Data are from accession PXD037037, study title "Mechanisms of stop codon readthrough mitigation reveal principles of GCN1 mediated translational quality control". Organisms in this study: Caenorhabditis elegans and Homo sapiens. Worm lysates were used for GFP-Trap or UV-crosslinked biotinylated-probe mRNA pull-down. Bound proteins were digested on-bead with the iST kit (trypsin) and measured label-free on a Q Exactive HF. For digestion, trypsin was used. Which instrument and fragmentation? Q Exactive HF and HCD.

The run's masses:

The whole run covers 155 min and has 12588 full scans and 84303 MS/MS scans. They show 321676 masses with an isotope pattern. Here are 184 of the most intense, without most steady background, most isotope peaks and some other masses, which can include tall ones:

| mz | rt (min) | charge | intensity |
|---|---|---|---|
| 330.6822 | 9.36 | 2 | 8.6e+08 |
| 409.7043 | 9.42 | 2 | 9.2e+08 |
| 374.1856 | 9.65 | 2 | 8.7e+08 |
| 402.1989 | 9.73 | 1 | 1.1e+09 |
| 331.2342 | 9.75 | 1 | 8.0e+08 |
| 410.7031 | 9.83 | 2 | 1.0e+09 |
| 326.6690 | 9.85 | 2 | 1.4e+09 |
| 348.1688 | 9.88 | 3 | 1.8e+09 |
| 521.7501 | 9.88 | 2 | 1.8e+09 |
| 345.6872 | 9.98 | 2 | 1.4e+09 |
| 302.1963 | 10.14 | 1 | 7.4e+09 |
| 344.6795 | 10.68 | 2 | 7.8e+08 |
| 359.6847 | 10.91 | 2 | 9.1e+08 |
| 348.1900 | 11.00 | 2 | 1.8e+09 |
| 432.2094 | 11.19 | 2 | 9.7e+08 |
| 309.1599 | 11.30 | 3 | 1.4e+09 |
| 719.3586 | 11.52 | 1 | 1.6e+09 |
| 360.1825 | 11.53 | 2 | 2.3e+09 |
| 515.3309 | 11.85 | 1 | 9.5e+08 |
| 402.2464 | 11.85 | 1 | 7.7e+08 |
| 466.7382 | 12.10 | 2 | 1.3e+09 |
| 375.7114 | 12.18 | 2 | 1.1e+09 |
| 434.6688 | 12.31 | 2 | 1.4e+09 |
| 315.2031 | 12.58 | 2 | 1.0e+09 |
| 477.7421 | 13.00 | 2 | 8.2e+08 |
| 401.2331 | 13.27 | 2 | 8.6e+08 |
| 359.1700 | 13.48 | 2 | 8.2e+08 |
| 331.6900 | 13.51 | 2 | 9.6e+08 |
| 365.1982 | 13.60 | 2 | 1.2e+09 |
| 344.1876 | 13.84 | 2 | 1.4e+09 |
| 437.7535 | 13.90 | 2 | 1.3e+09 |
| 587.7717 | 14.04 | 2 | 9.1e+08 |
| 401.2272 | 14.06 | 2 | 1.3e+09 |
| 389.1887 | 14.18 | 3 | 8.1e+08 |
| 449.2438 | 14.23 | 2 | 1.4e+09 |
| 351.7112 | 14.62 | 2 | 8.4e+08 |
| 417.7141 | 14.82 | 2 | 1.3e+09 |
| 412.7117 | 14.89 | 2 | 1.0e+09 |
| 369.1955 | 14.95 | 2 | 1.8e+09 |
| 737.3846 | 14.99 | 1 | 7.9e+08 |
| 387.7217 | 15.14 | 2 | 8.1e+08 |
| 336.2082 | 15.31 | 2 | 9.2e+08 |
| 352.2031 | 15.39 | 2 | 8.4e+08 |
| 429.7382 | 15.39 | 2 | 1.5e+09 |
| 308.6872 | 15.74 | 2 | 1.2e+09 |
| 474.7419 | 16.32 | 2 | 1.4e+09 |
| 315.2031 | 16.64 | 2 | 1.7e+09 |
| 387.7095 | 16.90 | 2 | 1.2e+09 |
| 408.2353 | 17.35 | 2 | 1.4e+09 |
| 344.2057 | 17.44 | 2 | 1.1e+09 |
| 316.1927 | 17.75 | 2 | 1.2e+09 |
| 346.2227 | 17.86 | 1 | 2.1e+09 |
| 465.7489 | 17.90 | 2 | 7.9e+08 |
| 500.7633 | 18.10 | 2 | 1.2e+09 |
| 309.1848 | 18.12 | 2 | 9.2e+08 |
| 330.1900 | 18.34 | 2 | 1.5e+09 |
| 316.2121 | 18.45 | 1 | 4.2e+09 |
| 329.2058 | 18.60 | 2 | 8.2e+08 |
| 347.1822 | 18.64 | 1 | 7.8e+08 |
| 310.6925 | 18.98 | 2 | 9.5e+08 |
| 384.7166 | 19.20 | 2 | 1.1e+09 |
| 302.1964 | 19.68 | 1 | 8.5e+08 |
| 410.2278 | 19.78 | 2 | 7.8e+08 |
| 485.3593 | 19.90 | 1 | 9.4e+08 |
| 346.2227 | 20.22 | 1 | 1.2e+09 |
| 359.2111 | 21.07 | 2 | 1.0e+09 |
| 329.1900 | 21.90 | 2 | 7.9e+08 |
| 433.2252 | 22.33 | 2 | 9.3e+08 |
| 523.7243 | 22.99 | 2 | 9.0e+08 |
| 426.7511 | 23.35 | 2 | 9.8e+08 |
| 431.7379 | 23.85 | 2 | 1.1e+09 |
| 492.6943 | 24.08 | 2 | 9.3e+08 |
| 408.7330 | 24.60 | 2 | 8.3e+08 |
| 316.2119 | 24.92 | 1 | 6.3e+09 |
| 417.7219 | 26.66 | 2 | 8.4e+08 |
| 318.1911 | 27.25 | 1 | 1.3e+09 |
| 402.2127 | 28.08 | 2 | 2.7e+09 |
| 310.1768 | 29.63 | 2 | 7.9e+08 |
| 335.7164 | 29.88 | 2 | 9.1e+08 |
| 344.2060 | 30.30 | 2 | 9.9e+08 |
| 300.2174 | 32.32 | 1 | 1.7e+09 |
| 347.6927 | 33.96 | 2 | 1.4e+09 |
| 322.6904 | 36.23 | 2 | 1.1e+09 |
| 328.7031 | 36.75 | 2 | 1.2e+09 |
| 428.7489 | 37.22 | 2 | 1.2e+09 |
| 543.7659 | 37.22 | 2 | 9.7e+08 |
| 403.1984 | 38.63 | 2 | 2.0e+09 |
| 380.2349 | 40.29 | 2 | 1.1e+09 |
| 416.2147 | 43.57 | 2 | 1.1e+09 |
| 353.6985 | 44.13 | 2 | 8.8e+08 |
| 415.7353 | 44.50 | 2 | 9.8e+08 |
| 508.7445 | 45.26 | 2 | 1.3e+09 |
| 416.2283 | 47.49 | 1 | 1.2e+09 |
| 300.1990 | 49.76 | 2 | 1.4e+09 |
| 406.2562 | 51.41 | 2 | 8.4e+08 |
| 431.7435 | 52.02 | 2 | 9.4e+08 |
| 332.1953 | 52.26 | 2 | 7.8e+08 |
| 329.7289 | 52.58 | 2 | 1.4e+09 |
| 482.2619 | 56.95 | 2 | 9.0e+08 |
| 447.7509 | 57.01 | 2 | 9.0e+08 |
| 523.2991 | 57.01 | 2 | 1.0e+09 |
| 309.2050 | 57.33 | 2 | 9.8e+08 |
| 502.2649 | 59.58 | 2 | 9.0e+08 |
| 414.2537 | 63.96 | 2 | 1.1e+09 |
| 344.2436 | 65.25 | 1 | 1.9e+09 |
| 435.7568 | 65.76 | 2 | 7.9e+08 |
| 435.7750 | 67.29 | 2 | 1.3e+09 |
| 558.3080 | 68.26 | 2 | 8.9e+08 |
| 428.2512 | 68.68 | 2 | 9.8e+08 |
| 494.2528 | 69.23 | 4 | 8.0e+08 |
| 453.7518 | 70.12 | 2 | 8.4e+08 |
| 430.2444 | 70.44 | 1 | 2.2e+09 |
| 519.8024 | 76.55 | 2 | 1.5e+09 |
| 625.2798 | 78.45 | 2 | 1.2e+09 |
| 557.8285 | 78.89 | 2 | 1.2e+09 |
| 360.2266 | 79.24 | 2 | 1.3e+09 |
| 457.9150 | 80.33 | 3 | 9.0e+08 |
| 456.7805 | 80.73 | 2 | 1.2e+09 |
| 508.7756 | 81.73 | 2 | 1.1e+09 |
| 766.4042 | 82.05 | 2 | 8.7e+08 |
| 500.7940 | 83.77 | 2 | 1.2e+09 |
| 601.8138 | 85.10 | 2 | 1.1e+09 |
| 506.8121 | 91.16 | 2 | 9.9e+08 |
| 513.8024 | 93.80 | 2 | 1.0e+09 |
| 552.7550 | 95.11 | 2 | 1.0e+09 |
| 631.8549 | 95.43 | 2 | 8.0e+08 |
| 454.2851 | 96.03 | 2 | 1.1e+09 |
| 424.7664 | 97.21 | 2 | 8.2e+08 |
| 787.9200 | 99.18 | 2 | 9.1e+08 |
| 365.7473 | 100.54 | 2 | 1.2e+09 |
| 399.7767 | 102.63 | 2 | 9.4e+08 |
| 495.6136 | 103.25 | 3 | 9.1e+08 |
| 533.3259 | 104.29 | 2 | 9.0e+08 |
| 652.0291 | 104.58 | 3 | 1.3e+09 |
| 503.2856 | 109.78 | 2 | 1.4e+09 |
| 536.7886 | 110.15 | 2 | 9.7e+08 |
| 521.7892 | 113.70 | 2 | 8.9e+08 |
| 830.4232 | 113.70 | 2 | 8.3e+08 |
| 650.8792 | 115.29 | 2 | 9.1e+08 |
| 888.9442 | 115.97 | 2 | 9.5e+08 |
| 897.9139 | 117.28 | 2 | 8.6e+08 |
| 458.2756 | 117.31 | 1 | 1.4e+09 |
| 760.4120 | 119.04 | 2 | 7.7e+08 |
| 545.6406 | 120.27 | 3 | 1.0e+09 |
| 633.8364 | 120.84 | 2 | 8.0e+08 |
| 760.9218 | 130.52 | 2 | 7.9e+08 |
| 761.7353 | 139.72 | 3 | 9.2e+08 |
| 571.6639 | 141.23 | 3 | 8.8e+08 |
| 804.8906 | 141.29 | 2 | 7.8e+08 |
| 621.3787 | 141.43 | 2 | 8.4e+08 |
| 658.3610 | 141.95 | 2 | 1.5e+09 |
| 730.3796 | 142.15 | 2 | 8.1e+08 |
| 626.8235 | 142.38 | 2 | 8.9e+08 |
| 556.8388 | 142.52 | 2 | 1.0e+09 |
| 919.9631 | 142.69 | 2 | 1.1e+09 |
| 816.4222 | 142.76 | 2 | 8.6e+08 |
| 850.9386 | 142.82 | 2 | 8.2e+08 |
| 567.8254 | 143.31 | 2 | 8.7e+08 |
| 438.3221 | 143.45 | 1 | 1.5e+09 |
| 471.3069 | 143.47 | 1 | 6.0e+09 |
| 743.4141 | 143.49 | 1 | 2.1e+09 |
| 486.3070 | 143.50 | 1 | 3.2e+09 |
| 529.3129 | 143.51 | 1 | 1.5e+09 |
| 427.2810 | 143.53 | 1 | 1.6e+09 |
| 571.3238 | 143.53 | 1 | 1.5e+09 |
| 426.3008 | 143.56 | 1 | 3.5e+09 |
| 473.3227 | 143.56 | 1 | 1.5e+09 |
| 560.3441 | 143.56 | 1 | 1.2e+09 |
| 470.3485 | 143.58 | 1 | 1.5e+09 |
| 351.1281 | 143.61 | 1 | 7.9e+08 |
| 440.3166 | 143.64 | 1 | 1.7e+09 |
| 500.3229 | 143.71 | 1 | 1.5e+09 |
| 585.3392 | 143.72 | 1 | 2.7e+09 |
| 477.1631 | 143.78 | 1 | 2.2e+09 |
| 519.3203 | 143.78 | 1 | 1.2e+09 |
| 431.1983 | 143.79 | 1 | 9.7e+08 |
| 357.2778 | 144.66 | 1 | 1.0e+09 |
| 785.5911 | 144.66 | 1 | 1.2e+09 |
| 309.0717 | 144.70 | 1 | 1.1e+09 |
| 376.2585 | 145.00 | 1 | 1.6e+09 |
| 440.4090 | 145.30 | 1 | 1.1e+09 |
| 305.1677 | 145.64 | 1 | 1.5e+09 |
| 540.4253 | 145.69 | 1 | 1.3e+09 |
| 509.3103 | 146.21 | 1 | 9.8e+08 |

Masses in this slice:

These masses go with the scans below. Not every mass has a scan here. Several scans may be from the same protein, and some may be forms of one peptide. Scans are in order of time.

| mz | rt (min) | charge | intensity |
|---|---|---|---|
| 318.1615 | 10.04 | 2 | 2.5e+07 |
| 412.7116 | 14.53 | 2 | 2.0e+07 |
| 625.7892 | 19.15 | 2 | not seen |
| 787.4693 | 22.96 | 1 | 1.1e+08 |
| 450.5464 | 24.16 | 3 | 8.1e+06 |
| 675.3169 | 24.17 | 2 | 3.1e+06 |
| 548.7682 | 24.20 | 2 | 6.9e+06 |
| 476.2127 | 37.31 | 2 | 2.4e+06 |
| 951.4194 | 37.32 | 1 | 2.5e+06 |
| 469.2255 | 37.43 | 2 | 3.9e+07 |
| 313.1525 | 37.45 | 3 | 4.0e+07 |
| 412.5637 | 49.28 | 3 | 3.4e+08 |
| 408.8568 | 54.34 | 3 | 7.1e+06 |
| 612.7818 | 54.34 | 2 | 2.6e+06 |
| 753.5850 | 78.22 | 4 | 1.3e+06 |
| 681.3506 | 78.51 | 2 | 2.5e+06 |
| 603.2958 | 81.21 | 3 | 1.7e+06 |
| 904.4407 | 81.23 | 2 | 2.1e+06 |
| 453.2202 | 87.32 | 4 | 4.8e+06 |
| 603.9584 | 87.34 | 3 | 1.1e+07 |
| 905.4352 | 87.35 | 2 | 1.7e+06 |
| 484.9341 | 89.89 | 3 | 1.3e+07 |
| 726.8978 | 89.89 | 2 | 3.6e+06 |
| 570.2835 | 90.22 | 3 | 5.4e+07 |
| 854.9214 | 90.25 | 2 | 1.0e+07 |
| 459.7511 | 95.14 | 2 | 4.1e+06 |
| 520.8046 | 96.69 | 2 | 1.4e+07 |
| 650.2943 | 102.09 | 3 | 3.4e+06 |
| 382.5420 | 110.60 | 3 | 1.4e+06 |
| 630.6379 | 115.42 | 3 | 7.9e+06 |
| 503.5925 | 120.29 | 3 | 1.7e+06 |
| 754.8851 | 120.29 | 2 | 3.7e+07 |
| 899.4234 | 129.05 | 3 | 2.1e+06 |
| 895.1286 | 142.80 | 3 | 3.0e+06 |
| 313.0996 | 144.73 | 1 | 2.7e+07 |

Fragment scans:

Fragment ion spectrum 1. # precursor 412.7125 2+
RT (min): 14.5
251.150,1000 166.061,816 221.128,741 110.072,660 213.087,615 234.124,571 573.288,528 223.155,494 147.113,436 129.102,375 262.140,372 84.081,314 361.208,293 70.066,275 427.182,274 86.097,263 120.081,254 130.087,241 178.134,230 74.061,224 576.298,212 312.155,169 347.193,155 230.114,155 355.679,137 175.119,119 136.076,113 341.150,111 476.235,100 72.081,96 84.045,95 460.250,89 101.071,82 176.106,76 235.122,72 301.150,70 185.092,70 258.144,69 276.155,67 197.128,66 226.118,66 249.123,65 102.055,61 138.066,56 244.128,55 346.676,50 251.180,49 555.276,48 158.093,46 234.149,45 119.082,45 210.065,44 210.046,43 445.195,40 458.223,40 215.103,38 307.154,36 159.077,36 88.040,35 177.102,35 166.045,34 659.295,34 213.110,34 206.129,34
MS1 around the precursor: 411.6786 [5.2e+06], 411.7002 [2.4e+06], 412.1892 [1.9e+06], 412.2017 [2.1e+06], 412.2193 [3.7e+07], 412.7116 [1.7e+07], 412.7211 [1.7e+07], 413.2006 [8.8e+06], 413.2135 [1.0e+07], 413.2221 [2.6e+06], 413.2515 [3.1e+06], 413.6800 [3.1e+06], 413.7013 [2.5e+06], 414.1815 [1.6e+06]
Fragment assignments:
147.113 y1+ +K
276.155 y2+ +E
347.193 y3+ +A
576.298 y5+ +TQ
249.123 b2+ +TF
129.102 y1-H2O+
130.087 y1-NH3+
258.144 y2-H2O+
458.223 y4-NH3+
74.061 a1+
221.128 a2+
301.150 internal TQA
84.045 imm(E-H2O)
84.081 imm(K-NH3)
101.071 imm(Q)
102.055 imm(E)
120.081 imm(F)
Hits: {"TFTQAEK": "about even"}
From: Uncharacterized protein C06E1.1 (C06E1.1, P34296), if the peptide is right

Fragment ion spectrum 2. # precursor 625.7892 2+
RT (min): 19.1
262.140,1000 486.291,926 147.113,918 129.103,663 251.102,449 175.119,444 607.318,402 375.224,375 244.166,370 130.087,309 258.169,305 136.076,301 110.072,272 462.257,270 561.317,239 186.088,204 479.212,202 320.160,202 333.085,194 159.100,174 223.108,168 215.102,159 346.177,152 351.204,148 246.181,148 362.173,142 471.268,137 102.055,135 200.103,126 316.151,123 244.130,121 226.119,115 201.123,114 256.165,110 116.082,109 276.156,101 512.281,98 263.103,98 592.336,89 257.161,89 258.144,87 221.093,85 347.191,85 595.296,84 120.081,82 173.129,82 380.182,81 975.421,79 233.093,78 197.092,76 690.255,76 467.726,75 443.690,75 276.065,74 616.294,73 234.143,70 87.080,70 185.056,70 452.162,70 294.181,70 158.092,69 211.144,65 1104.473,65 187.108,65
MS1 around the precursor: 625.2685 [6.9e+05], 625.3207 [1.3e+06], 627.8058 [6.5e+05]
Fragment assignments:
147.113 y1+ +K
276.156 y2+ +E
347.191 y3+ +A
561.317 y5+ +LT
690.255 b5+
975.421 b8+ +LTA
1104.473 b9+ +E
129.103 y1-H2O+
130.087 y1-NH3+
258.144 y2-H2O+
443.690 b7-H2O++
479.212 b8-H2O++
102.055 imm(E)
Hits: {"REDEC[+57.0215]LTAEK": "highly likely"}
From: serine--tRNA ligase (sars-2, G5EF77)

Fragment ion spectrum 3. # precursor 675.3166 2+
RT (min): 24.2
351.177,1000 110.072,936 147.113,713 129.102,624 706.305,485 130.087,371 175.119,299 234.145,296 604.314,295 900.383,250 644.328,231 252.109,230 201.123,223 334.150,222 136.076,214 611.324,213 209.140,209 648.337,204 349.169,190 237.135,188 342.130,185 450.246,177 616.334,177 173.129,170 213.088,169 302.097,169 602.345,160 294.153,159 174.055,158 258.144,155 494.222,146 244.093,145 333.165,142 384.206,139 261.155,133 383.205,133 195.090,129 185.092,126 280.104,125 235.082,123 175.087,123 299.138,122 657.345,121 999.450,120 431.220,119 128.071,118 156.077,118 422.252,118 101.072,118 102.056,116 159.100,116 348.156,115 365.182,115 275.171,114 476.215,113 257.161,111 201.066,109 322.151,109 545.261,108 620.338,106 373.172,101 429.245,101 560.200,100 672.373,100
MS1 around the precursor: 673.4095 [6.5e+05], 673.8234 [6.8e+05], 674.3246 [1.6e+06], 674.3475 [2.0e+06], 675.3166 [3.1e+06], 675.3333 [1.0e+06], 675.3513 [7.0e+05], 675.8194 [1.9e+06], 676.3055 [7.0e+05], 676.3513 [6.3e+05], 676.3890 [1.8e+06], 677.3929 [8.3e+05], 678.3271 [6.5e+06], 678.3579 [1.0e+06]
Fragment assignments:
147.113 y1+ +K
365.182 y2+ +W[+31.9898]
494.222 y3+ +E
706.305 y5+ +PD
900.383 y7+ +GH
999.450 y8+ +V
351.177 b3+ +VNH
450.246 b4+ +V
644.328 b6+ +GH
129.102 y1-H2O+
130.087 y1-NH3+
348.156 y2-NH3+
476.215 y3-H2O+
333.165 b3-H2O+
334.150 b3-NH3+
422.252 a4+
616.334 a6+
342.130 internal PDE
560.200 internal PDEW[+31.9898]
102.056 imm(E)
110.072 imm(H)
Hits: {"VNHVGHPDEW[+31.9898]K": "highly likely"}
From: Putative phospholipase B-like 2 (F09B12.3, O62146)

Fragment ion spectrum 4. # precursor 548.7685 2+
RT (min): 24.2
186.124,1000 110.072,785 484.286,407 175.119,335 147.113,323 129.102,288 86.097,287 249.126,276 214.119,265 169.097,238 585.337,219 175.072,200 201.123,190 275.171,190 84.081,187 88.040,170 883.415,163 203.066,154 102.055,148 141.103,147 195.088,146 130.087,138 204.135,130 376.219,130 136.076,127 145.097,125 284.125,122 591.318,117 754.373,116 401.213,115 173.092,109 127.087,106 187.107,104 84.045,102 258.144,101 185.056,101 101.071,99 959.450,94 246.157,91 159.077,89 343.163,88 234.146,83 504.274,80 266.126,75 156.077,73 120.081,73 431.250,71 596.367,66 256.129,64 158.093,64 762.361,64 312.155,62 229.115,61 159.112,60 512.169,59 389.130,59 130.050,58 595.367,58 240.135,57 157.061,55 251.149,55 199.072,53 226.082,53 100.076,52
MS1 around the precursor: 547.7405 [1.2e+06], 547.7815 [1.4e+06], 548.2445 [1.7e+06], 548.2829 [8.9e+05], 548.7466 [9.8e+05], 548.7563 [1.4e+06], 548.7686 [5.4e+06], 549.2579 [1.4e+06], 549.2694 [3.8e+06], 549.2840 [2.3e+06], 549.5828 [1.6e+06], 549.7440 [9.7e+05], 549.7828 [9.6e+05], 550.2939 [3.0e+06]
Fragment assignments:
147.113 y1+ +K
204.135 y2+ +G
275.171 y3+ +A
376.219 y4+ +T
504.274 y6+ +GA
754.373 y8+ +YS
883.415 y9+ +E
214.119 b2+ +NV
343.163 b3+ +E
129.102 y1-H2O+
130.087 y1-NH3+
187.107 y2-NH3+
258.144 y3-NH3+
186.124 a2+
84.045 imm(E-H2O)
84.081 imm(K-NH3)
102.055 imm(E)
136.076 imm(Y)
Hits: {"NVEYSGATAGK": "almost certain"}
From: Endoplasmic reticulum lectin 1 (CELE_Y105E8A.2, Q9NF22)

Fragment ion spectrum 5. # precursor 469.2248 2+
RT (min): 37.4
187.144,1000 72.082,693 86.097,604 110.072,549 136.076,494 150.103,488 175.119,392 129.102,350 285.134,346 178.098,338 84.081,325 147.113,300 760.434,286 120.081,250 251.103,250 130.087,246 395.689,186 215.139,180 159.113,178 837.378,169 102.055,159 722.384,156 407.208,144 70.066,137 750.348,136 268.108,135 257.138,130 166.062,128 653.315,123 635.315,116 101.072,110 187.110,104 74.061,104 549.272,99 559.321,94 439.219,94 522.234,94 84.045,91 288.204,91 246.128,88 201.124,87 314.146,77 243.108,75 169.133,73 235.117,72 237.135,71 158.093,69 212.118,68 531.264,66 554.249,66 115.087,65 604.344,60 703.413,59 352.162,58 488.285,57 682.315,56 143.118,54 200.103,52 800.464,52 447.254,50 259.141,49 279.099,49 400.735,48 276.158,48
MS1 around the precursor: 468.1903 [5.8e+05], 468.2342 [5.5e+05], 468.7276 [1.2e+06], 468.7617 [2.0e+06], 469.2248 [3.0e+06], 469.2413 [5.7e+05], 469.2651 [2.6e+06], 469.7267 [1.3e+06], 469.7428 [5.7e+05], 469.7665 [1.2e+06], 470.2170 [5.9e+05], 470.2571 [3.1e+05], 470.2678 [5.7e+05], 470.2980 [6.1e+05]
Fragment assignments:
147.113 y1+ +K
276.158 y2+ +E
439.219 y3+ +Y
554.249 y4+ +D
653.315 y5+ +V
395.689 y6++ +H
285.134 b2+ +FH
129.102 y1-H2O+
130.087 y1-NH3+
257.138 a2+
352.162 internal HVD
72.082 imm(V)
84.045 imm(E-H2O)
84.081 imm(K-NH3)
102.055 imm(E)
110.072 imm(H)
120.081 imm(F)
136.076 imm(Y)
Hits: {"FHVDYEK": "almost certain"}
From: Probable 4-aminobutyrate aminotransferase, mitochondrial (gta-1, Q21217)

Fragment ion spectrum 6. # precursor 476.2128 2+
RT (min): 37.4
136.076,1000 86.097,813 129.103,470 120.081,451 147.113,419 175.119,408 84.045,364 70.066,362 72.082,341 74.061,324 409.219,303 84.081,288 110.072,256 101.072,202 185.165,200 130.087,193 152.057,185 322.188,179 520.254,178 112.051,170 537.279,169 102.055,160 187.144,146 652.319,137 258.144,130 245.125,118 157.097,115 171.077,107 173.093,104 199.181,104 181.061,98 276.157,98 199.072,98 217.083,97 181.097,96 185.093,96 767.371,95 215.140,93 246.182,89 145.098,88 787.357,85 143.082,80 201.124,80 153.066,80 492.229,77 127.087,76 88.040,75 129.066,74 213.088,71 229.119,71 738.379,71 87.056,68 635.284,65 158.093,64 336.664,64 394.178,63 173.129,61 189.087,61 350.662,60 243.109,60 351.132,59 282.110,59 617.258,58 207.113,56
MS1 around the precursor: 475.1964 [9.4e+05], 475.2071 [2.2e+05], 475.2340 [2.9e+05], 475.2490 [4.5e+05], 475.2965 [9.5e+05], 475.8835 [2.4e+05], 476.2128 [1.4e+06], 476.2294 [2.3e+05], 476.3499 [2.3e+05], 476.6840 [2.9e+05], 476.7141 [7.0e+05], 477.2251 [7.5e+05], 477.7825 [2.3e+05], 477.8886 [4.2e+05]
Fragment assignments:
175.119 y1+ +R
322.188 y2+ +F
409.219 y3+ +S
537.279 y4+ +Q
199.072 b2+ +[-17.0265]-QS
158.093 y1-NH3+
520.254 y4-NH3+
635.284 y5-NH3+
181.061 b2-H2O+
282.110 b3-H2O+
84.045 a1+
171.077 a2+
74.061 imm(T)
88.040 imm(D)
101.072 imm(Q)
120.081 imm(F)
Hits: {"[-17.0265]-QSTDQSFR": "almost certain"}
From: CUB_2 domain-containing protein (CELE_F54E2.1, Q9TXK1)

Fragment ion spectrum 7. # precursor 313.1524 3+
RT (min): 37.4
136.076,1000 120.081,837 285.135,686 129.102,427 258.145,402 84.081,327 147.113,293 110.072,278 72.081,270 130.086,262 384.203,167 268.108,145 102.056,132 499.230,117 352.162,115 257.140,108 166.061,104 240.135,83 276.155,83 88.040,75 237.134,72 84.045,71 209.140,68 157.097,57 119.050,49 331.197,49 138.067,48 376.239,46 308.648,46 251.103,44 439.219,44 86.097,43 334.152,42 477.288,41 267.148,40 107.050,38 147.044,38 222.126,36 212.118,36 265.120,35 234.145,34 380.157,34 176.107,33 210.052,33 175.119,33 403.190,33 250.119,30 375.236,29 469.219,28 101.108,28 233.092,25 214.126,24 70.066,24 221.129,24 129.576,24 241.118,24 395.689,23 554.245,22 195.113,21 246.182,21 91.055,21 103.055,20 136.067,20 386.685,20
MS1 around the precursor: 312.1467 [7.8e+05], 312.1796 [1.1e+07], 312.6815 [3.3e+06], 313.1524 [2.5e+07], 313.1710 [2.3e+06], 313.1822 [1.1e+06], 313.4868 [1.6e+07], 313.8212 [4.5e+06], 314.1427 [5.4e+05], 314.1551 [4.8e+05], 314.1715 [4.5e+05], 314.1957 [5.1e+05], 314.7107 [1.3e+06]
The same neutral mass as scan 5, at another charge and at about the same time. The peaks in common include that scan's b2+, y1+, y2+, y3+, y4+ and y6++.
Fragment assignments:
147.113 y1+ +K
276.155 y2+ +E
439.219 y3+ +Y
554.245 y4+ +D
395.689 y6++ +HV
285.135 b2+ +FH
384.203 b3+ +V
499.230 b4+ +D
250.119 b4++
129.102 y1-H2O+
130.086 y1-NH3+
258.145 y2-H2O+
129.576 y2-H2O++
386.685 y6-H2O++
257.140 a2+
209.140 internal HV-CO
237.134 internal HV
352.162 internal HVD
72.081 imm(V)
84.045 imm(E-H2O)
84.081 imm(K-NH3)
88.040 imm(D)
101.108 imm(K)
102.056 imm(E)
110.072 imm(H)
120.081 imm(F)
136.076 imm(Y)
Hits: {"FHVDYEK": "almost certain"}
From: Probable 4-aminobutyrate aminotransferase, mitochondrial (gta-1, Q21217)

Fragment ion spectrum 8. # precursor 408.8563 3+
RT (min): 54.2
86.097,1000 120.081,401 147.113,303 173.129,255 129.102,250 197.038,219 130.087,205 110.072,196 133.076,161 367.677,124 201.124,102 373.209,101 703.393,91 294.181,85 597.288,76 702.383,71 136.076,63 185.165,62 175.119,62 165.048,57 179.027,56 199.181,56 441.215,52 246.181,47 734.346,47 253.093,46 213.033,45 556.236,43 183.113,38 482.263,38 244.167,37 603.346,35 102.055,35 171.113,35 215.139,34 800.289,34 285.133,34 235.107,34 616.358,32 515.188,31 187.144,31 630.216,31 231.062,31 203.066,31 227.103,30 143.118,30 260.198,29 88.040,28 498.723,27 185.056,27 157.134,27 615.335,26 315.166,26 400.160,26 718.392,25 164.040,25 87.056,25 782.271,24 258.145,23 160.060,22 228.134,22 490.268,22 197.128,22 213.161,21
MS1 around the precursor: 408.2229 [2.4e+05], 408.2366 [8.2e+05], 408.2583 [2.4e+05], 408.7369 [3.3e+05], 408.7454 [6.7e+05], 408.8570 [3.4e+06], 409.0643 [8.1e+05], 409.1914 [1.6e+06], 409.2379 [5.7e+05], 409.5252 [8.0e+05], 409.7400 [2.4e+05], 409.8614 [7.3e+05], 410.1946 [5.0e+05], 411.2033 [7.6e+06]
Fragment assignments:
147.113 y1+ +K
294.181 y2+ +F
482.263 y4+ +ST
597.288 y5+ +D
734.346 y6+ +H
367.677 y6++
441.215 y7++ +F
498.723 y8++ +D
556.236 y9++ +D
129.102 y1-H2O+
130.087 y1-NH3+
201.124 a2+
185.056 internal DS-H2O
203.066 internal DS
231.062 internal DD
253.093 internal HD
285.133 internal FH
400.160 internal DFH
515.188 internal DDFH
86.097 imm(L/I)
88.040 imm(D)
110.072 imm(H)
120.081 imm(F)
Hits: {"LDDFHDSTFK": "almost certain"}
From: Endoplasmic reticulum lectin 1 (CELE_Y105E8A.2, Q9NF22)

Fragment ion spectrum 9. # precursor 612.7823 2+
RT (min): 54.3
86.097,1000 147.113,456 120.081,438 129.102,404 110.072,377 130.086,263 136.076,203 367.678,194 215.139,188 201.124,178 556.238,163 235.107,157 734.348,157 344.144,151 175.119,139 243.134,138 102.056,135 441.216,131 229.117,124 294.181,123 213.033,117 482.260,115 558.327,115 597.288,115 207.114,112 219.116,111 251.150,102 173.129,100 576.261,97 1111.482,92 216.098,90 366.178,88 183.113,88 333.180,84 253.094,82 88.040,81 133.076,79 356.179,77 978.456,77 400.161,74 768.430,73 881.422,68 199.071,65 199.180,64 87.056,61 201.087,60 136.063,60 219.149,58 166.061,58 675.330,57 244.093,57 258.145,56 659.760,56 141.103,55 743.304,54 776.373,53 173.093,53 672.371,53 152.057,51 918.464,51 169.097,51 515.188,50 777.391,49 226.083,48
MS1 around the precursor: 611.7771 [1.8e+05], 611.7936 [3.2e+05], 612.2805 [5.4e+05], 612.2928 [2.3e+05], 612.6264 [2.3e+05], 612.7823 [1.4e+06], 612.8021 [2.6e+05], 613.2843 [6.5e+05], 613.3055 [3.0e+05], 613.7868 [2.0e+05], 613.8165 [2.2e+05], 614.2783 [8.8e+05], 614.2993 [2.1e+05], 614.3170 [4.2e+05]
Same neutral mass as scan 8, at another charge and at about the same time. Recurring here: scan 8's y1+, y2+, y4+, y5+, y6+, y6++, y7++ and y9++.
Fragment assignments:
147.113 y1+ +K
294.181 y2+ +F
482.260 y4+ +ST
597.288 y5+ +D
734.348 y6+ +H
367.678 y6++
881.422 y7+ +F
441.216 y7++
1111.482 y9+ +DD
556.238 y9++
229.117 b2+ +LD
344.144 b3+ +D
743.304 b6+ +FHD
129.102 y1-H2O+
130.086 y1-NH3+
201.124 a2+
253.094 internal HD
400.161 internal DFH
515.188 internal DDFH
86.097 imm(L/I)
88.040 imm(D)
110.072 imm(H)
120.081 imm(F)
Hits: {"LDDFHDSTFK": "almost certain"}
From: Endoplasmic reticulum lectin 1 (CELE_Y105E8A.2, Q9NF22)

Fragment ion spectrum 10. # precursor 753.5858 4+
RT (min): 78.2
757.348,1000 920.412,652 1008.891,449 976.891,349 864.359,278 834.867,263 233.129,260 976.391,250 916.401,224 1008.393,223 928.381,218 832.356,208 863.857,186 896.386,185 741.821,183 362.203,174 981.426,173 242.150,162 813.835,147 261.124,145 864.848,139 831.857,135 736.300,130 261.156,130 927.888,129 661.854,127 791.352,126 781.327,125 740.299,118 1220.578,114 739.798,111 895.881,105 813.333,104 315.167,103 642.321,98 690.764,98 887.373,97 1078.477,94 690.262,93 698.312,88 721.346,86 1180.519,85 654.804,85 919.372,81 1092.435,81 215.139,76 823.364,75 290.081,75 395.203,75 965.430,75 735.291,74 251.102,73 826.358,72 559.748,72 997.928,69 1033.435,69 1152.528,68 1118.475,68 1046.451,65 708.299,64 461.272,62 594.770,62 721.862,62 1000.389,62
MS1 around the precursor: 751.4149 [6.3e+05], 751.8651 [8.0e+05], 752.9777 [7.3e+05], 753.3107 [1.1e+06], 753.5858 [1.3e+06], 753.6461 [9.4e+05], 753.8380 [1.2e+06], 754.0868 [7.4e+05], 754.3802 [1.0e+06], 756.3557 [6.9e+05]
Fragment assignments:
261.156 y3+ +GGK
362.203 y4+ +T
461.272 y5+ +V
823.364 y8+ +SC[+57.0215]D
981.426 y10+ +GT
559.748 y11++ +H
741.821 y14++ +SYN
791.352 y15++ +V
834.867 y16++ +S
916.401 y17++ +Y
997.928 y18++ +Y
1046.451 y19++ +P
642.321 b5+
757.348 b6+ +D
920.412 b7+ +Y
1180.519 b9+ +PY
826.358 y16-NH3++
1152.528 a9+
315.167 internal VTGG
Hits: {"RIENEDYPYYSVSYNHGTSC[+57.0215]DVTGGK": "almost certain"}
From: Endoplasmic reticulum lectin 1 (CELE_Y105E8A.2, Q9NF22)

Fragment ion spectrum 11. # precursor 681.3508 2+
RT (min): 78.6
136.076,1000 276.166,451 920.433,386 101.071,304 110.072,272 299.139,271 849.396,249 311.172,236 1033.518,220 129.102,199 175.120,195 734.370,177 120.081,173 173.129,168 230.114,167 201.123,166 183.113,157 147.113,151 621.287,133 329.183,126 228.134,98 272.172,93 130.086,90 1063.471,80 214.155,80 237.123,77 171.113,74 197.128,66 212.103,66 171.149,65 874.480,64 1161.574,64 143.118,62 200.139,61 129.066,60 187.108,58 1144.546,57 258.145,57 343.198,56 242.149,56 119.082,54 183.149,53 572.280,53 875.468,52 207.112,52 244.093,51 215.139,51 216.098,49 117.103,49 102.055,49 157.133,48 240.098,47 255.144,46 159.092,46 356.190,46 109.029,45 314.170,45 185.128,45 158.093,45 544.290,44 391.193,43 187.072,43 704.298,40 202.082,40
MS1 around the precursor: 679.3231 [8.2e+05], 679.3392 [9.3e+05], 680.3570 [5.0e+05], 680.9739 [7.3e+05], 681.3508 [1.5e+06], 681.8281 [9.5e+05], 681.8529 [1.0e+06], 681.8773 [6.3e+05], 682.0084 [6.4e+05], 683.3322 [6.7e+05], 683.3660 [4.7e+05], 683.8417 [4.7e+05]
Fragment assignments:
175.120 y1+ +R
276.166 y2+ +T
391.193 y3+ +D
621.287 y5+ +TE
734.370 y6+ +I
849.396 y7+ +D
920.433 y8+ +A
1033.518 y9+ +L
1161.574 y10+ +Q
201.123 b2+ +VT
329.183 b3+ +Q
158.093 y1-NH3+
1144.546 y10-NH3+
572.280 y10-H2O++
183.113 b2-H2O+
311.172 b3-H2O+
173.129 a2+
343.198 internal TQL
101.071 imm(Q)
102.055 imm(E)
Hits: {"VTQLADITEDTR": "almost certain"}
From: Tetraspanin-1 (tsp-1, P34285)

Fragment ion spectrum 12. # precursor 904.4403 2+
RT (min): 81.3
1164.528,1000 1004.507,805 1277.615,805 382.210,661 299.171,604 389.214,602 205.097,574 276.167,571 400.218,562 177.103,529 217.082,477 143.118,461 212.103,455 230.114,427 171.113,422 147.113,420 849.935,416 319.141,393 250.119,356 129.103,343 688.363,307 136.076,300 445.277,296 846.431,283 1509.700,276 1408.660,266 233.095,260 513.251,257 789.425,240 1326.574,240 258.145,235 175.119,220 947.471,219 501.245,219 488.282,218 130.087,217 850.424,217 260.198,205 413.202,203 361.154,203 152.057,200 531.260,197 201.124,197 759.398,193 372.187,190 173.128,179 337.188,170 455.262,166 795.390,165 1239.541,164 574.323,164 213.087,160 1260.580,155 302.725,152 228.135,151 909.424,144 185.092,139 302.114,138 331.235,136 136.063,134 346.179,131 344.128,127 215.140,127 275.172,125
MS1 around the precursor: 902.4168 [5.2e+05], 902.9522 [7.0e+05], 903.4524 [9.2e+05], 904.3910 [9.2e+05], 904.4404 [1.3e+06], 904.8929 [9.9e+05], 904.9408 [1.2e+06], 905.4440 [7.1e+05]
Fragment assignments:
147.113 y1+ +K
260.198 y2+ +I
331.235 y3+ +A
445.277 y4+ +N
574.323 y5+ +E
688.363 y6+ +N
759.398 y7+ +A
846.431 y8+ +S
947.471 y9+ +T
1004.507 y10+ +G
1164.528 y11+ +C[+57.0215]
1277.615 y12+ +L
1408.660 y13+ +M
1509.700 y14+ +T
171.113 b2+ +AV
299.171 b3+ +Q
400.218 b4+ +T
531.260 b5+ +M
129.103 y1-H2O+
130.087 y1-NH3+
1260.580 y12-NH3+
382.210 b4-H2O+
513.251 b5-H2O+
143.118 a2+
212.103 internal QT-H2O
228.135 internal VQ
230.114 internal QT
233.095 internal TM
346.179 internal TML
361.154 internal QTM
Hits: {"AVQTMLC[+57.0215]GTSANENAIK": "almost certain"}
From: Probable 4-aminobutyrate aminotransferase, mitochondrial (gta-1, Q21217)

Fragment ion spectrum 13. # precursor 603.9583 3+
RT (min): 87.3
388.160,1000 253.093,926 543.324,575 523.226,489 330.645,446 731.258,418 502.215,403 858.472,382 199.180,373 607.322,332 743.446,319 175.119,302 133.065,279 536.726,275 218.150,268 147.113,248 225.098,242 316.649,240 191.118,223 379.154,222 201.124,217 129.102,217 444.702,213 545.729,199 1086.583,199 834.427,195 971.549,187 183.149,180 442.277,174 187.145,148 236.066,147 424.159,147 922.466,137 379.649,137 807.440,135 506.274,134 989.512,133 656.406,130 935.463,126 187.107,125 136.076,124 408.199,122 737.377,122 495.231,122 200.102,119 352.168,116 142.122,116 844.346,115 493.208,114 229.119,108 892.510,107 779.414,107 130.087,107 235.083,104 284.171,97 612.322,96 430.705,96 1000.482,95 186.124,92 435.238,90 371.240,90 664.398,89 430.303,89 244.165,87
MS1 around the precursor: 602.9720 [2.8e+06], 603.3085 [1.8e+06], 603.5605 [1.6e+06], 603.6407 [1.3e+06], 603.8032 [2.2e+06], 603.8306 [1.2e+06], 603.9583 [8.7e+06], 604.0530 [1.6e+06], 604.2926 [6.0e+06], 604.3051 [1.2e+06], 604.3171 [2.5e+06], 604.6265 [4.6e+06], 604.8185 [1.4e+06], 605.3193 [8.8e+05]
Fragment assignments:
175.119 y1+ +R
435.238 y3+ +LM[+15.9949]
506.274 y4+ +A
607.322 y5+ +T
807.440 y7+ +SL
922.466 y8+ +D
253.093 b2+ +DH
424.159 b4+ +GN
523.226 b5+ +V
330.645 b6++ +H
388.160 b7++ +D
444.702 b8++ +L
502.215 b9++ +D
545.729 b10++ +S
371.240 y3-CH4SO+
442.277 y4-CH4SO+
543.324 y5-CH4SO+
656.406 y6-CH4SO+
743.446 y7-CH4SO+
858.472 y8-CH4SO+
971.549 y9-CH4SO+
1086.583 y10-CH4SO+
235.083 b2-H2O+
379.154 b7-H2O++
379.649 b7-NH3++
493.208 b9-H2O++
536.726 b10-H2O++
225.098 a2+
495.231 a5+
201.124 internal SL
229.119 internal DL
408.199 internal HGNV
Hits: {"DHGNVHDLDSLTALM[+15.9949]R": "almost certain"}
From: Putative phospholipase B-like 2 (F09B12.3, O62146)

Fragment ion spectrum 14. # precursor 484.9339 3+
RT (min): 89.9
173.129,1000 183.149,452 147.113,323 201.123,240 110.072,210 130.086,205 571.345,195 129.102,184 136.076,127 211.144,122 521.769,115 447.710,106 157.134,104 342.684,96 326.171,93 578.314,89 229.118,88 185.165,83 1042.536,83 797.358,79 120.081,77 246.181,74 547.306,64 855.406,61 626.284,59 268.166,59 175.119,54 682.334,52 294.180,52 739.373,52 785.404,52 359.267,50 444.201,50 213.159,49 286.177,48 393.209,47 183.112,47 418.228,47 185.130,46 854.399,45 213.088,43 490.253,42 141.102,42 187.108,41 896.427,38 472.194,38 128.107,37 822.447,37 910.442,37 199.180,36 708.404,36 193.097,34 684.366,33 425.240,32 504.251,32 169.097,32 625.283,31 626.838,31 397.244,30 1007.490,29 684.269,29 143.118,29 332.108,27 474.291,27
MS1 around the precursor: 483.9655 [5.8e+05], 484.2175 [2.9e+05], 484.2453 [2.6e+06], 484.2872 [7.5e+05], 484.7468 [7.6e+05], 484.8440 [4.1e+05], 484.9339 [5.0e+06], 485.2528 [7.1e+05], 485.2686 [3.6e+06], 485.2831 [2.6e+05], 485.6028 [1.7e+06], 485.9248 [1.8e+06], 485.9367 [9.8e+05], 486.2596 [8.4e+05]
Fragment assignments:
147.113 y1+ +K
246.181 y2+ +V
359.267 y3+ +L
474.291 y4+ +D
571.345 y5+ +P
286.177 y5++
708.404 y6+ +H
822.447 y7+ +N
1042.536 y9+ +GY
521.769 y9++
578.314 y10++ +L
626.838 y11++ +P
418.228 y11+++
201.123 b2+ +SL
490.253 b9++
129.102 y1-H2O+
130.086 y1-NH3+
183.112 b2-H2O+
173.129 a2+
183.149 internal LP-CO
185.165 internal LV-CO
211.144 internal LP
213.088 internal PD
213.159 internal LV
229.118 internal DL
268.166 internal PLG
326.171 internal PDL
425.240 internal PDLV
472.194 internal GYNH
682.334 internal PLGYNH
110.072 imm(H)
136.076 imm(Y)
Hits: {"SLPLGYNHPDLVK": "almost certain"}
From: Probable 4-aminobutyrate aminotransferase, mitochondrial (gta-1, Q21217)

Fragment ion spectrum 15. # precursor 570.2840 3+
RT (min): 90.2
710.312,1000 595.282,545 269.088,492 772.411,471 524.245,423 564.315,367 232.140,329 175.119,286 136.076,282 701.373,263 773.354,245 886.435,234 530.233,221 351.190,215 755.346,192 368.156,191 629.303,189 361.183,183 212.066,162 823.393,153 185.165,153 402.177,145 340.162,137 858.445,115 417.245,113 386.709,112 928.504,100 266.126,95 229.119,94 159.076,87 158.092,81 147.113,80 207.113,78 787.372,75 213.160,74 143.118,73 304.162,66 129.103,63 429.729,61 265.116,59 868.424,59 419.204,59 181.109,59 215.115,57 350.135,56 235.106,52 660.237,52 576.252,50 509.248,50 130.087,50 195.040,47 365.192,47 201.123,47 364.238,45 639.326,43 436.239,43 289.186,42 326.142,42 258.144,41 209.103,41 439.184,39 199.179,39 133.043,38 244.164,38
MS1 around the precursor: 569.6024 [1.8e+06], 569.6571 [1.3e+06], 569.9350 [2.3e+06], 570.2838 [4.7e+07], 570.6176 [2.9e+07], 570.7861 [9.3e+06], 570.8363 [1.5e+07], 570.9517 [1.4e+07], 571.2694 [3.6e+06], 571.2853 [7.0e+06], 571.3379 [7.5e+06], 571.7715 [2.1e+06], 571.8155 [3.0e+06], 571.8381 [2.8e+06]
Fragment assignments:
175.119 y1+ +R
232.140 y2+ +G
361.183 y3+ +E
524.245 y4+ +Y
595.282 y5+ +A
710.312 y6+ +D
823.393 y7+ +I
265.116 b2+ +TY
402.177 b3+ +H
530.233 b4+ +Q
629.303 b5+ +V
773.354 b7+ +SG
886.435 b8+ +L
158.092 y1-NH3+
215.115 y2-NH3+
755.346 b7-H2O+
868.424 b8-H2O+
858.445 a8+
201.123 internal ID-CO
207.113 internal AY-CO
229.119 internal ID
235.106 internal AY
258.144 internal SGL
266.126 internal HQ
350.135 internal DAY
365.192 internal HQV
136.076 imm(Y)
Hits: {"TYHQVSGLIDAYEGR": "almost certain"}
From: Putative phospholipase B-like 2 (F09B12.3, O62146)

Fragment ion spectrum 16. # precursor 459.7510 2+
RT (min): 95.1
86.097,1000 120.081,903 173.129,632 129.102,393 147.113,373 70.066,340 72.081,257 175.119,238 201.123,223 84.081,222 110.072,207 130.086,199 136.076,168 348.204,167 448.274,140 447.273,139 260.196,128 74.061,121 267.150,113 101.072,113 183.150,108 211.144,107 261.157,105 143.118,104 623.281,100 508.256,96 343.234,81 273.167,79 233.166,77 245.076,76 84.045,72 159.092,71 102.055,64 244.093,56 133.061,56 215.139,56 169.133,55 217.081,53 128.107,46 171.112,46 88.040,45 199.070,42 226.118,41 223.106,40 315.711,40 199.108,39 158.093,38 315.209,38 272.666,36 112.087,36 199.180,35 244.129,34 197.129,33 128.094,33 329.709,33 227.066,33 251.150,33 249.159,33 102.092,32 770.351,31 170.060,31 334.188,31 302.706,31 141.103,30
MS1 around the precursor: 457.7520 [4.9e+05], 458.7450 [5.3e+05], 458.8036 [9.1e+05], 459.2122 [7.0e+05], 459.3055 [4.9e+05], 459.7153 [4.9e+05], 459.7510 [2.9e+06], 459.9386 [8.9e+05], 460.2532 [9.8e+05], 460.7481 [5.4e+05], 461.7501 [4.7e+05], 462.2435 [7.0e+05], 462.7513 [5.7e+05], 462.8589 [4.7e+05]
Fragment assignments: none made
Hits: unassigned

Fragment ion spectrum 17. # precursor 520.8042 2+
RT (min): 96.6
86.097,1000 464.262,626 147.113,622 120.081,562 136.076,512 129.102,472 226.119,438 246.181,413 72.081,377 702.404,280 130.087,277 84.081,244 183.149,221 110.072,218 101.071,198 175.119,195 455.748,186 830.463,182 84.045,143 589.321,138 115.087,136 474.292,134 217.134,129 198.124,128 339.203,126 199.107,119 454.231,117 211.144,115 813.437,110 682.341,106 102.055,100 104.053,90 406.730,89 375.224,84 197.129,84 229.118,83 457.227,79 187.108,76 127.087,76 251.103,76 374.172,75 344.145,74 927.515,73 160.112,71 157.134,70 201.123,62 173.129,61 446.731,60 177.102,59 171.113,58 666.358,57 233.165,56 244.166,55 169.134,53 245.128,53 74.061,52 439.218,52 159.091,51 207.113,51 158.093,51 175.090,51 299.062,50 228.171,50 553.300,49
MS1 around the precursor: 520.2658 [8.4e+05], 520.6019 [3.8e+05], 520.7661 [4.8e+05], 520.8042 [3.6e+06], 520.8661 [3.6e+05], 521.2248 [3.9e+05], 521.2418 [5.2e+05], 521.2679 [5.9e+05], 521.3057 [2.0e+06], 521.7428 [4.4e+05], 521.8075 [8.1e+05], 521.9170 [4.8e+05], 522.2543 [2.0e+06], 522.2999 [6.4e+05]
Fragment assignments:
147.113 y1+ +K
246.181 y2+ +V
375.224 y3+ +E
474.292 y4+ +V
589.321 y5+ +D
702.404 y6+ +I
830.463 y7+ +Q
927.515 y8+ +P
464.262 y8++
211.144 b2+ +LP
339.203 b3+ +Q
129.102 y1-H2O+
130.087 y1-NH3+
228.171 y2-H2O+
813.437 y7-NH3+
406.730 y7-H2O++
455.748 y8-NH3++
183.149 a2+
198.124 internal PQ-CO
201.123 internal ID-CO
226.119 internal PQ
229.118 internal ID
344.145 internal DVE
454.231 internal PQID
457.227 internal IDVE
553.300 internal PQIDV
682.341 internal PQIDVE
72.081 imm(V)
84.045 imm(E-H2O)
84.081 imm(K-NH3)
86.097 imm(L/I)
101.071 imm(Q)
102.055 imm(E)
Hits: {"LPQIDVEVK": "almost certain"}
From: Endoplasmic reticulum lectin 1 (CELE_Y105E8A.2, Q9NF22)

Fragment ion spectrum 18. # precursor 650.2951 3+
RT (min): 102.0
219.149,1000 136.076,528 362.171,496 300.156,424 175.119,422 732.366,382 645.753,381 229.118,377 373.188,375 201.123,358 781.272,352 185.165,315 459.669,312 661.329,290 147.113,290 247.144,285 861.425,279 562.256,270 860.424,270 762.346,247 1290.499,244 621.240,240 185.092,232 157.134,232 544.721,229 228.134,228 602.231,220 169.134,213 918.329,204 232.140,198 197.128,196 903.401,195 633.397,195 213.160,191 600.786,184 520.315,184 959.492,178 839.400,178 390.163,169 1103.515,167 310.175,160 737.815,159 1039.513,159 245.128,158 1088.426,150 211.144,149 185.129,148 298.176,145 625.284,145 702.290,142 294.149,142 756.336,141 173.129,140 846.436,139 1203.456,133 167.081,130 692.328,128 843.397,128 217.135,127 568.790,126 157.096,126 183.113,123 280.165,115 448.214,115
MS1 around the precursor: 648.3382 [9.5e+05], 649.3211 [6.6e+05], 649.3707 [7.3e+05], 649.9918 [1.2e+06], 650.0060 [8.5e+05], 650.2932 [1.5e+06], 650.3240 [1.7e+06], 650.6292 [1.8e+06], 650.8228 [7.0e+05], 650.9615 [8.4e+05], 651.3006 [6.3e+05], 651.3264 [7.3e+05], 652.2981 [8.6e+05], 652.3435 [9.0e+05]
Fragment assignments:
175.119 y1+ +R
621.240 y6+
781.272 y7+ +C[+57.0215]
918.329 y8+ +H
459.669 y8++
1088.426 y10+ +GL
544.721 y10++
1203.456 y11+ +N[+0.9840]
602.231 y11++
1290.499 y12+ +S
645.753 y12++
702.290 y13++ +I
737.815 y14++ +A
247.144 b2+ +FV
362.171 b3+ +D
861.425 b8+
219.149 a2+
300.156 internal DLA
Hits: {"FVDLAISN[+0.9840]GLHC[+57.0215]GGC[+57.0215]GDR": "almost certain"}
From: Probable 4-aminobutyrate aminotransferase, mitochondrial (gta-1, Q21217)

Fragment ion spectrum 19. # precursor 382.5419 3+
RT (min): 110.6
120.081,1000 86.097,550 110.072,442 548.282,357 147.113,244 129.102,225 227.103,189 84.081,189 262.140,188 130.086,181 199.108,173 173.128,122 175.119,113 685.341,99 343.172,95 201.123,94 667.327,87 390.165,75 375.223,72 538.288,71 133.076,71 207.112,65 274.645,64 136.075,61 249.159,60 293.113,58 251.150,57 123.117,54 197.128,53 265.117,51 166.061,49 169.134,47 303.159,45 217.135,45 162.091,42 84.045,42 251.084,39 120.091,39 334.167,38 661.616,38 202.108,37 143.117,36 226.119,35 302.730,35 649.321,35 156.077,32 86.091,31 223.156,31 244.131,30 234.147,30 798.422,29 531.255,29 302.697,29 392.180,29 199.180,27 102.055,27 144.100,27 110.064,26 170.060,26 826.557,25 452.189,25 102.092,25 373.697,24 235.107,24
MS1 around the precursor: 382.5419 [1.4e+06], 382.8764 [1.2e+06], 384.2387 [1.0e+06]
Fragment assignments:
175.119 y1+ +R
226.119 y3++ +FE
548.282 y4+ +P
274.645 y4++
685.341 y5+ +H
343.172 y5++
798.422 y6+ +I
235.107 b2+ +FS
531.255 y4-NH3+
667.327 y5-H2O+
334.167 y5-H2O++
207.112 a2+
173.128 internal SL-CO
201.123 internal SL
223.156 internal IH-CO
251.150 internal IH
84.045 imm(E-H2O)
86.097 imm(L/I)
102.055 imm(E)
110.072 imm(H)
120.081 imm(F)
Hits: {"FSLIHPFER": "almost certain"}
From: Probable cleavage and polyadenylation specificity factor subunit 1 (cpsf-1, Q9N4C2)

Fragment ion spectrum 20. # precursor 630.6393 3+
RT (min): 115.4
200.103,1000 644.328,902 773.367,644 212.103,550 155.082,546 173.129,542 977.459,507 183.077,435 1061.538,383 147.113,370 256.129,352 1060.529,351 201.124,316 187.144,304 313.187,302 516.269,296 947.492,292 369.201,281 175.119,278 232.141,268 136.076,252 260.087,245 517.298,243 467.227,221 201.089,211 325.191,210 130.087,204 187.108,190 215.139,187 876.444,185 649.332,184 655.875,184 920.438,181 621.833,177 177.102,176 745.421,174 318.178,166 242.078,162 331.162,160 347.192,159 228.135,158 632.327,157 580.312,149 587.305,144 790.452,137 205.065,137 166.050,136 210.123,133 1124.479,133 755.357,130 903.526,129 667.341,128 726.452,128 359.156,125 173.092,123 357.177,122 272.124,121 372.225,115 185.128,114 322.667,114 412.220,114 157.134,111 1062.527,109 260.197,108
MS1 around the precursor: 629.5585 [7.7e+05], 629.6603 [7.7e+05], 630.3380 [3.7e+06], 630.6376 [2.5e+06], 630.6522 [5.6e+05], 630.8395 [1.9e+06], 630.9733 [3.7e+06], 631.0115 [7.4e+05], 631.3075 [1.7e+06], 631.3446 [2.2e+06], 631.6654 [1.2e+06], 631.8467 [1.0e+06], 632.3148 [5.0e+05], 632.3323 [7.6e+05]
Fragment assignments:
175.119 y1+ +R
232.141 y2+ +G
369.201 y3+ +H
516.269 y4+ +F
587.305 y5+ +A
644.328 y6+ +G
322.667 y6++
773.367 y7+ +E
920.438 y8+ +F
977.459 y9+ +G
155.082 b2+ +PG
256.129 b3+ +T
467.227 b5+ +PN
580.312 b6+ +L
667.341 b7+ +S
755.357 y7-H2O+
649.332 b7-H2O+
228.135 a3+
412.220 internal PNLS
Hits: {"PGTPNLSVM[+15.9949]GFEGAFHGR": "almost certain"}
From: Probable 4-aminobutyrate aminotransferase, mitochondrial (gta-1, Q21217)

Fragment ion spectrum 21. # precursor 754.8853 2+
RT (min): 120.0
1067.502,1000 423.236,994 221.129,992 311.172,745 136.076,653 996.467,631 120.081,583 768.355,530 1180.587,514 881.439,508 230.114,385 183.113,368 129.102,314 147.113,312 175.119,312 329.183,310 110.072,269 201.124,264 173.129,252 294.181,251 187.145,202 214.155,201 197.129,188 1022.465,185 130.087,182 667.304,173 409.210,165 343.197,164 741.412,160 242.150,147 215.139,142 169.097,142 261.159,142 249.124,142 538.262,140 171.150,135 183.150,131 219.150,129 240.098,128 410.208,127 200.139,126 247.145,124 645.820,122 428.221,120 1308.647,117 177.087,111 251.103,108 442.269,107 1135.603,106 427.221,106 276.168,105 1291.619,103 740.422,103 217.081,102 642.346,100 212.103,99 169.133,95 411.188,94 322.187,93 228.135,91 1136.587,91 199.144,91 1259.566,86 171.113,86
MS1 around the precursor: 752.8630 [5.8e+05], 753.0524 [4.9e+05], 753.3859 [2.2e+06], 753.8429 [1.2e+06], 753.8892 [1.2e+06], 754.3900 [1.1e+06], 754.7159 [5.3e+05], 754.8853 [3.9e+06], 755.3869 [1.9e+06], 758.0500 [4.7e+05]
Against scan 11, this peptide measures about 147.07 Da heavier. Recurring here: scan 11's b2+ and b3+. Shifted by that mass: that scan's y1+ to 322.187 (y2+ here), y2+ to 423.236 (y3+ here), y3+ to 538.262 (y4+ here), y5+ to 768.355 (y6+ here), y6+ to 881.439 (y7+ here).
Fragment assignments:
322.187 y2+ +RF
423.236 y3+ +T
538.262 y4+ +D
667.304 y5+ +E
768.355 y6+ +T
881.439 y7+ +I
996.467 y8+ +D
1067.502 y9+ +A
1180.587 y10+ +L
1308.647 y11+ +Q
201.124 b2+ +VT
329.183 b3+ +Q
442.269 b4+ +L
741.412 b7+ +ADI
1291.619 y11-NH3+
645.820 y11-H2O++
183.113 b2-H2O+
311.172 b3-H2O+
173.129 a2+
187.145 internal IT-CO
197.129 internal IT-H2O
212.103 internal TQ-H2O
214.155 internal QL-CO
215.139 internal IT
217.081 internal DT
230.114 internal TQ
242.150 internal QL
343.197 internal TQL
120.081 imm(F)
Hits: {"VTQLADITEDTRF": "almost certain"}
From: Tetraspanin-1 (tsp-1, P34285)

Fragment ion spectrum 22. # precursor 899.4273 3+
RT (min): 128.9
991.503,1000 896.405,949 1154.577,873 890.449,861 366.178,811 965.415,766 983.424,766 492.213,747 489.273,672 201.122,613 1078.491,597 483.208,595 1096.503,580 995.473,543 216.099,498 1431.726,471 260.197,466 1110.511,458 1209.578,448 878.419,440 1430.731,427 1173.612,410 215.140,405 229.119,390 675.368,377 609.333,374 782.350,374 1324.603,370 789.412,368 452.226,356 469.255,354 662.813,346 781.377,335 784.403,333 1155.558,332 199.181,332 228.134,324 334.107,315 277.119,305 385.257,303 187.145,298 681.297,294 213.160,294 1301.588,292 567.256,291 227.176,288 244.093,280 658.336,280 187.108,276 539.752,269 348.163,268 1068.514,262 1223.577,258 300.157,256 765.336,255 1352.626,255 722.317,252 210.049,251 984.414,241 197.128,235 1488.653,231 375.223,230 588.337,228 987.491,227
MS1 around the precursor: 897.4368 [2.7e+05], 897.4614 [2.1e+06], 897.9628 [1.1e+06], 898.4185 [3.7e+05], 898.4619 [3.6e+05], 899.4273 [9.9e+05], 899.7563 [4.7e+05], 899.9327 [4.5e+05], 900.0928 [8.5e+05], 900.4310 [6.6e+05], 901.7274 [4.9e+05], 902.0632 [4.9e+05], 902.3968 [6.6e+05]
Fragment assignments:
260.197 y2+ +LK
375.223 y3+ +D
489.273 y4+ +N
588.337 y5+ +V
675.368 y6+ +S
789.412 y7+ +N
890.449 y8+ +T
991.503 y9+ +T
1154.577 y10+ +Y
1301.588 y11+ +M[+15.9949]
452.226 b4+
567.256 b5+ +D
681.297 b6+ +N
782.350 b7+ +T
983.424 b9+ +NS
492.213 b9++
1096.503 b10+ +L
1209.578 b11+ +I
1324.603 b12+ +D
662.813 b12++
658.336 y6-NH3+
965.415 b9-H2O+
483.208 b9-H2O++
1078.491 b10-H2O+
539.752 b10-H2O++
1068.514 a10+
187.108 internal SV
199.181 internal LI-CO
201.122 internal SL
216.099 internal NT
227.176 internal LI
229.119 internal ID
300.157 internal IDA
334.107 internal DAM[+15.9949]
366.178 internal LHD
Hits: {"NSLHDNTNSLIDAM[+15.9949]YTTNSVNDLK": "almost certain"}
From: Tetraspanin-1 (tsp-1, P34285)

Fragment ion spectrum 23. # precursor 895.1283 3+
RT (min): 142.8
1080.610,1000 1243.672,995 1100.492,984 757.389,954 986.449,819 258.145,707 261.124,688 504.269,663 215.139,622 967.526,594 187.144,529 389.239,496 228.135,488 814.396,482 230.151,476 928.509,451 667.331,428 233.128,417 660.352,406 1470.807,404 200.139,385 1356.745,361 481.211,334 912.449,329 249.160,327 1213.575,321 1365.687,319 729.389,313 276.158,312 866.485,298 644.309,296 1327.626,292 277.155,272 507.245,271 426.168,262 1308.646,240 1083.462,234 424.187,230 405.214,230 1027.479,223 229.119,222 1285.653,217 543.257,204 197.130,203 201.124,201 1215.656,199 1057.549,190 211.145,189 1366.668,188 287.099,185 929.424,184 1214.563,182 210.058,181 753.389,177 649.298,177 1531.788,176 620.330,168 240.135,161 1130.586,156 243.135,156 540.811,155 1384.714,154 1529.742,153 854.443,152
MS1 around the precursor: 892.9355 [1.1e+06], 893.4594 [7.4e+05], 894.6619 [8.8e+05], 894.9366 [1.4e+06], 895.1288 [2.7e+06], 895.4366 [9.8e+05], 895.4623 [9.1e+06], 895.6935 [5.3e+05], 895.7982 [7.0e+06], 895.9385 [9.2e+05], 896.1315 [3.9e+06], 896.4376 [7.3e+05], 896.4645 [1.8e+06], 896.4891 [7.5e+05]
Fragment assignments:
276.158 y2+ +EK
389.239 y3+ +L
504.269 y4+ +D
667.331 y5+ +Y
814.396 y6+ +F
929.424 y7+ +D
986.449 y8+ +G
1100.492 y9+ +N
1213.575 y10+ +L
1327.626 y11+ +N
1285.653 y21++
215.139 b2+ +IT
507.245 b4+ +YE
620.330 b5+ +L
757.389 b6+ +H
854.443 b7+ +P
967.526 b8+ +I
1080.610 b9+ +L
540.811 b9++
1243.672 b10+ +Y
1470.807 b12+ +LN
258.145 y2-H2O+
1083.462 y9-NH3+
197.130 b2-H2O+
187.144 a2+
729.389 a6+
200.139 internal LN-CO
201.124 internal DL-CO
211.145 internal PI
228.135 internal LN
229.119 internal DL
243.135 internal EL
249.160 internal LY-CO
277.155 internal LY
287.099 internal NGD
426.168 internal DFY
543.257 internal YELH
Hits: {"ITYELHPILYLNLNGDFYDLEK": "almost certain"}
From: Putative phospholipase B-like 2 (F09B12.3, O62146)

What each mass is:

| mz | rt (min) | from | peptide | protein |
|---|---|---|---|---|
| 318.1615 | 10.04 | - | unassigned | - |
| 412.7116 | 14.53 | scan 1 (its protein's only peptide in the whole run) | TFTQAEK (only a guess) | C06E1.1, if the peptide is right (rests on one peptide) |
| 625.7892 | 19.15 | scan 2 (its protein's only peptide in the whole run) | REDEC[+57.0215]LTAEK | sars-2 (rests on one peptide) |
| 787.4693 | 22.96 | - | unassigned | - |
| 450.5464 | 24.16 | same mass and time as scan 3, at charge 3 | VNHVGHPDEW[+31.9898]K | F09B12.3 |
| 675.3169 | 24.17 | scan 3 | VNHVGHPDEW[+31.9898]K | F09B12.3 |
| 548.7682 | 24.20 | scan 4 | NVEYSGATAGK | Endoplasmic reticulum lectin 1 (Q9NF22) |
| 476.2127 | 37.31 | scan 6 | [-17.0265]-QSTDQSFR | CUB_2 domain-containing protein (Q9TXK1) |
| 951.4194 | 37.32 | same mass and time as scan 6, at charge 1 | [-17.0265]-QSTDQSFR | CUB_2 domain-containing protein (Q9TXK1) |
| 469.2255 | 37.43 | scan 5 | FHVDYEK | gta-1 |
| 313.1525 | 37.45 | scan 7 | FHVDYEK | gta-1 |
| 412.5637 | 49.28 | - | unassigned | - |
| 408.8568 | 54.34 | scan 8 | LDDFHDSTFK | Endoplasmic reticulum lectin 1 (Q9NF22) |
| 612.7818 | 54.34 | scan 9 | LDDFHDSTFK | Endoplasmic reticulum lectin 1 (Q9NF22) |
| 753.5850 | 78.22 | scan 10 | RIENEDYPYYSVSYNHGTSC[+57.0215]DVTGGK | Endoplasmic reticulum lectin 1 (Q9NF22) |
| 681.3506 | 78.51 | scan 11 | VTQLADITEDTR | tsp-1 |
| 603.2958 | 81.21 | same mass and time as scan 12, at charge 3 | AVQTMLC[+57.0215]GTSANENAIK | gta-1 |
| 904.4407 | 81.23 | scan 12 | AVQTMLC[+57.0215]GTSANENAIK | gta-1 |
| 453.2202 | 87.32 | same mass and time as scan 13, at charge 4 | DHGNVHDLDSLTALM[+15.9949]R | F09B12.3 |
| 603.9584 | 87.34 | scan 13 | DHGNVHDLDSLTALM[+15.9949]R | F09B12.3 |
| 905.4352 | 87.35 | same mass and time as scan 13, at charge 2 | DHGNVHDLDSLTALM[+15.9949]R | F09B12.3 |
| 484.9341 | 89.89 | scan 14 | SLPLGYNHPDLVK | gta-1 |
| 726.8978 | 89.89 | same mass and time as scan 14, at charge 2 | SLPLGYNHPDLVK | gta-1 |
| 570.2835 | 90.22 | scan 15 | TYHQVSGLIDAYEGR | F09B12.3 |
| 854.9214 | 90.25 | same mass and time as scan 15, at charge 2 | TYHQVSGLIDAYEGR | F09B12.3 |
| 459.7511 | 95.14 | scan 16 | unassigned | - |
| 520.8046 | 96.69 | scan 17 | LPQIDVEVK | Endoplasmic reticulum lectin 1 (Q9NF22) |
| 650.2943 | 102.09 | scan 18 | FVDLAISN[+0.9840]GLHC[+57.0215]GGC[+57.0215]GDR | gta-1 |
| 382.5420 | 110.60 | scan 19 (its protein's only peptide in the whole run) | FSLIHPFER | cpsf-1 (rests on one peptide) |
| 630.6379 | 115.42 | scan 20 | PGTPNLSVM[+15.9949]GFEGAFHGR | gta-1 |
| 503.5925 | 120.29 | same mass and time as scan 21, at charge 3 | VTQLADITEDTRF | tsp-1 |
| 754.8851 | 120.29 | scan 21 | VTQLADITEDTRF | tsp-1 |
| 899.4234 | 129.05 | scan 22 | NSLHDNTNSLIDAM[+15.9949]YTTNSVNDLK | tsp-1 |
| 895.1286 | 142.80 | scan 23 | ITYELHPILYLNLNGDFYDLEK | F09B12.3 |
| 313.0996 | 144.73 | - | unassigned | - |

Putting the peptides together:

- Scans 3, 13, 15 and 23: 4 peptides of Putative phospholipase B-like 2 (F09B12.3, O62146). These scans cover residues 180-194, 200-221, 453-468 and 558-568 of its 582 residues.
- Scans 4, 8, 9, 10 and 17: 4 peptides of Endoplasmic reticulum lectin 1 (CELE_Y105E8A.2, Q9NF22). These scans cover residues 77-85, 87-97, 168-193 and 268-277 of its 535 residues.
- Scans 5, 7, 12, 14, 18 and 20: 5 peptides of Probable 4-aminobutyrate aminotransferase, mitochondrial (gta-1, Q21217). These scans cover residues 57-63, 86-98, 141-157, 187-204 and 437-454 of its 483 residues.
- Scans 11, 21 and 22: 3 peptides of Tetraspanin-1 (tsp-1, P34285). These scans cover residues 127-150 and 232-244 of its 244 residues.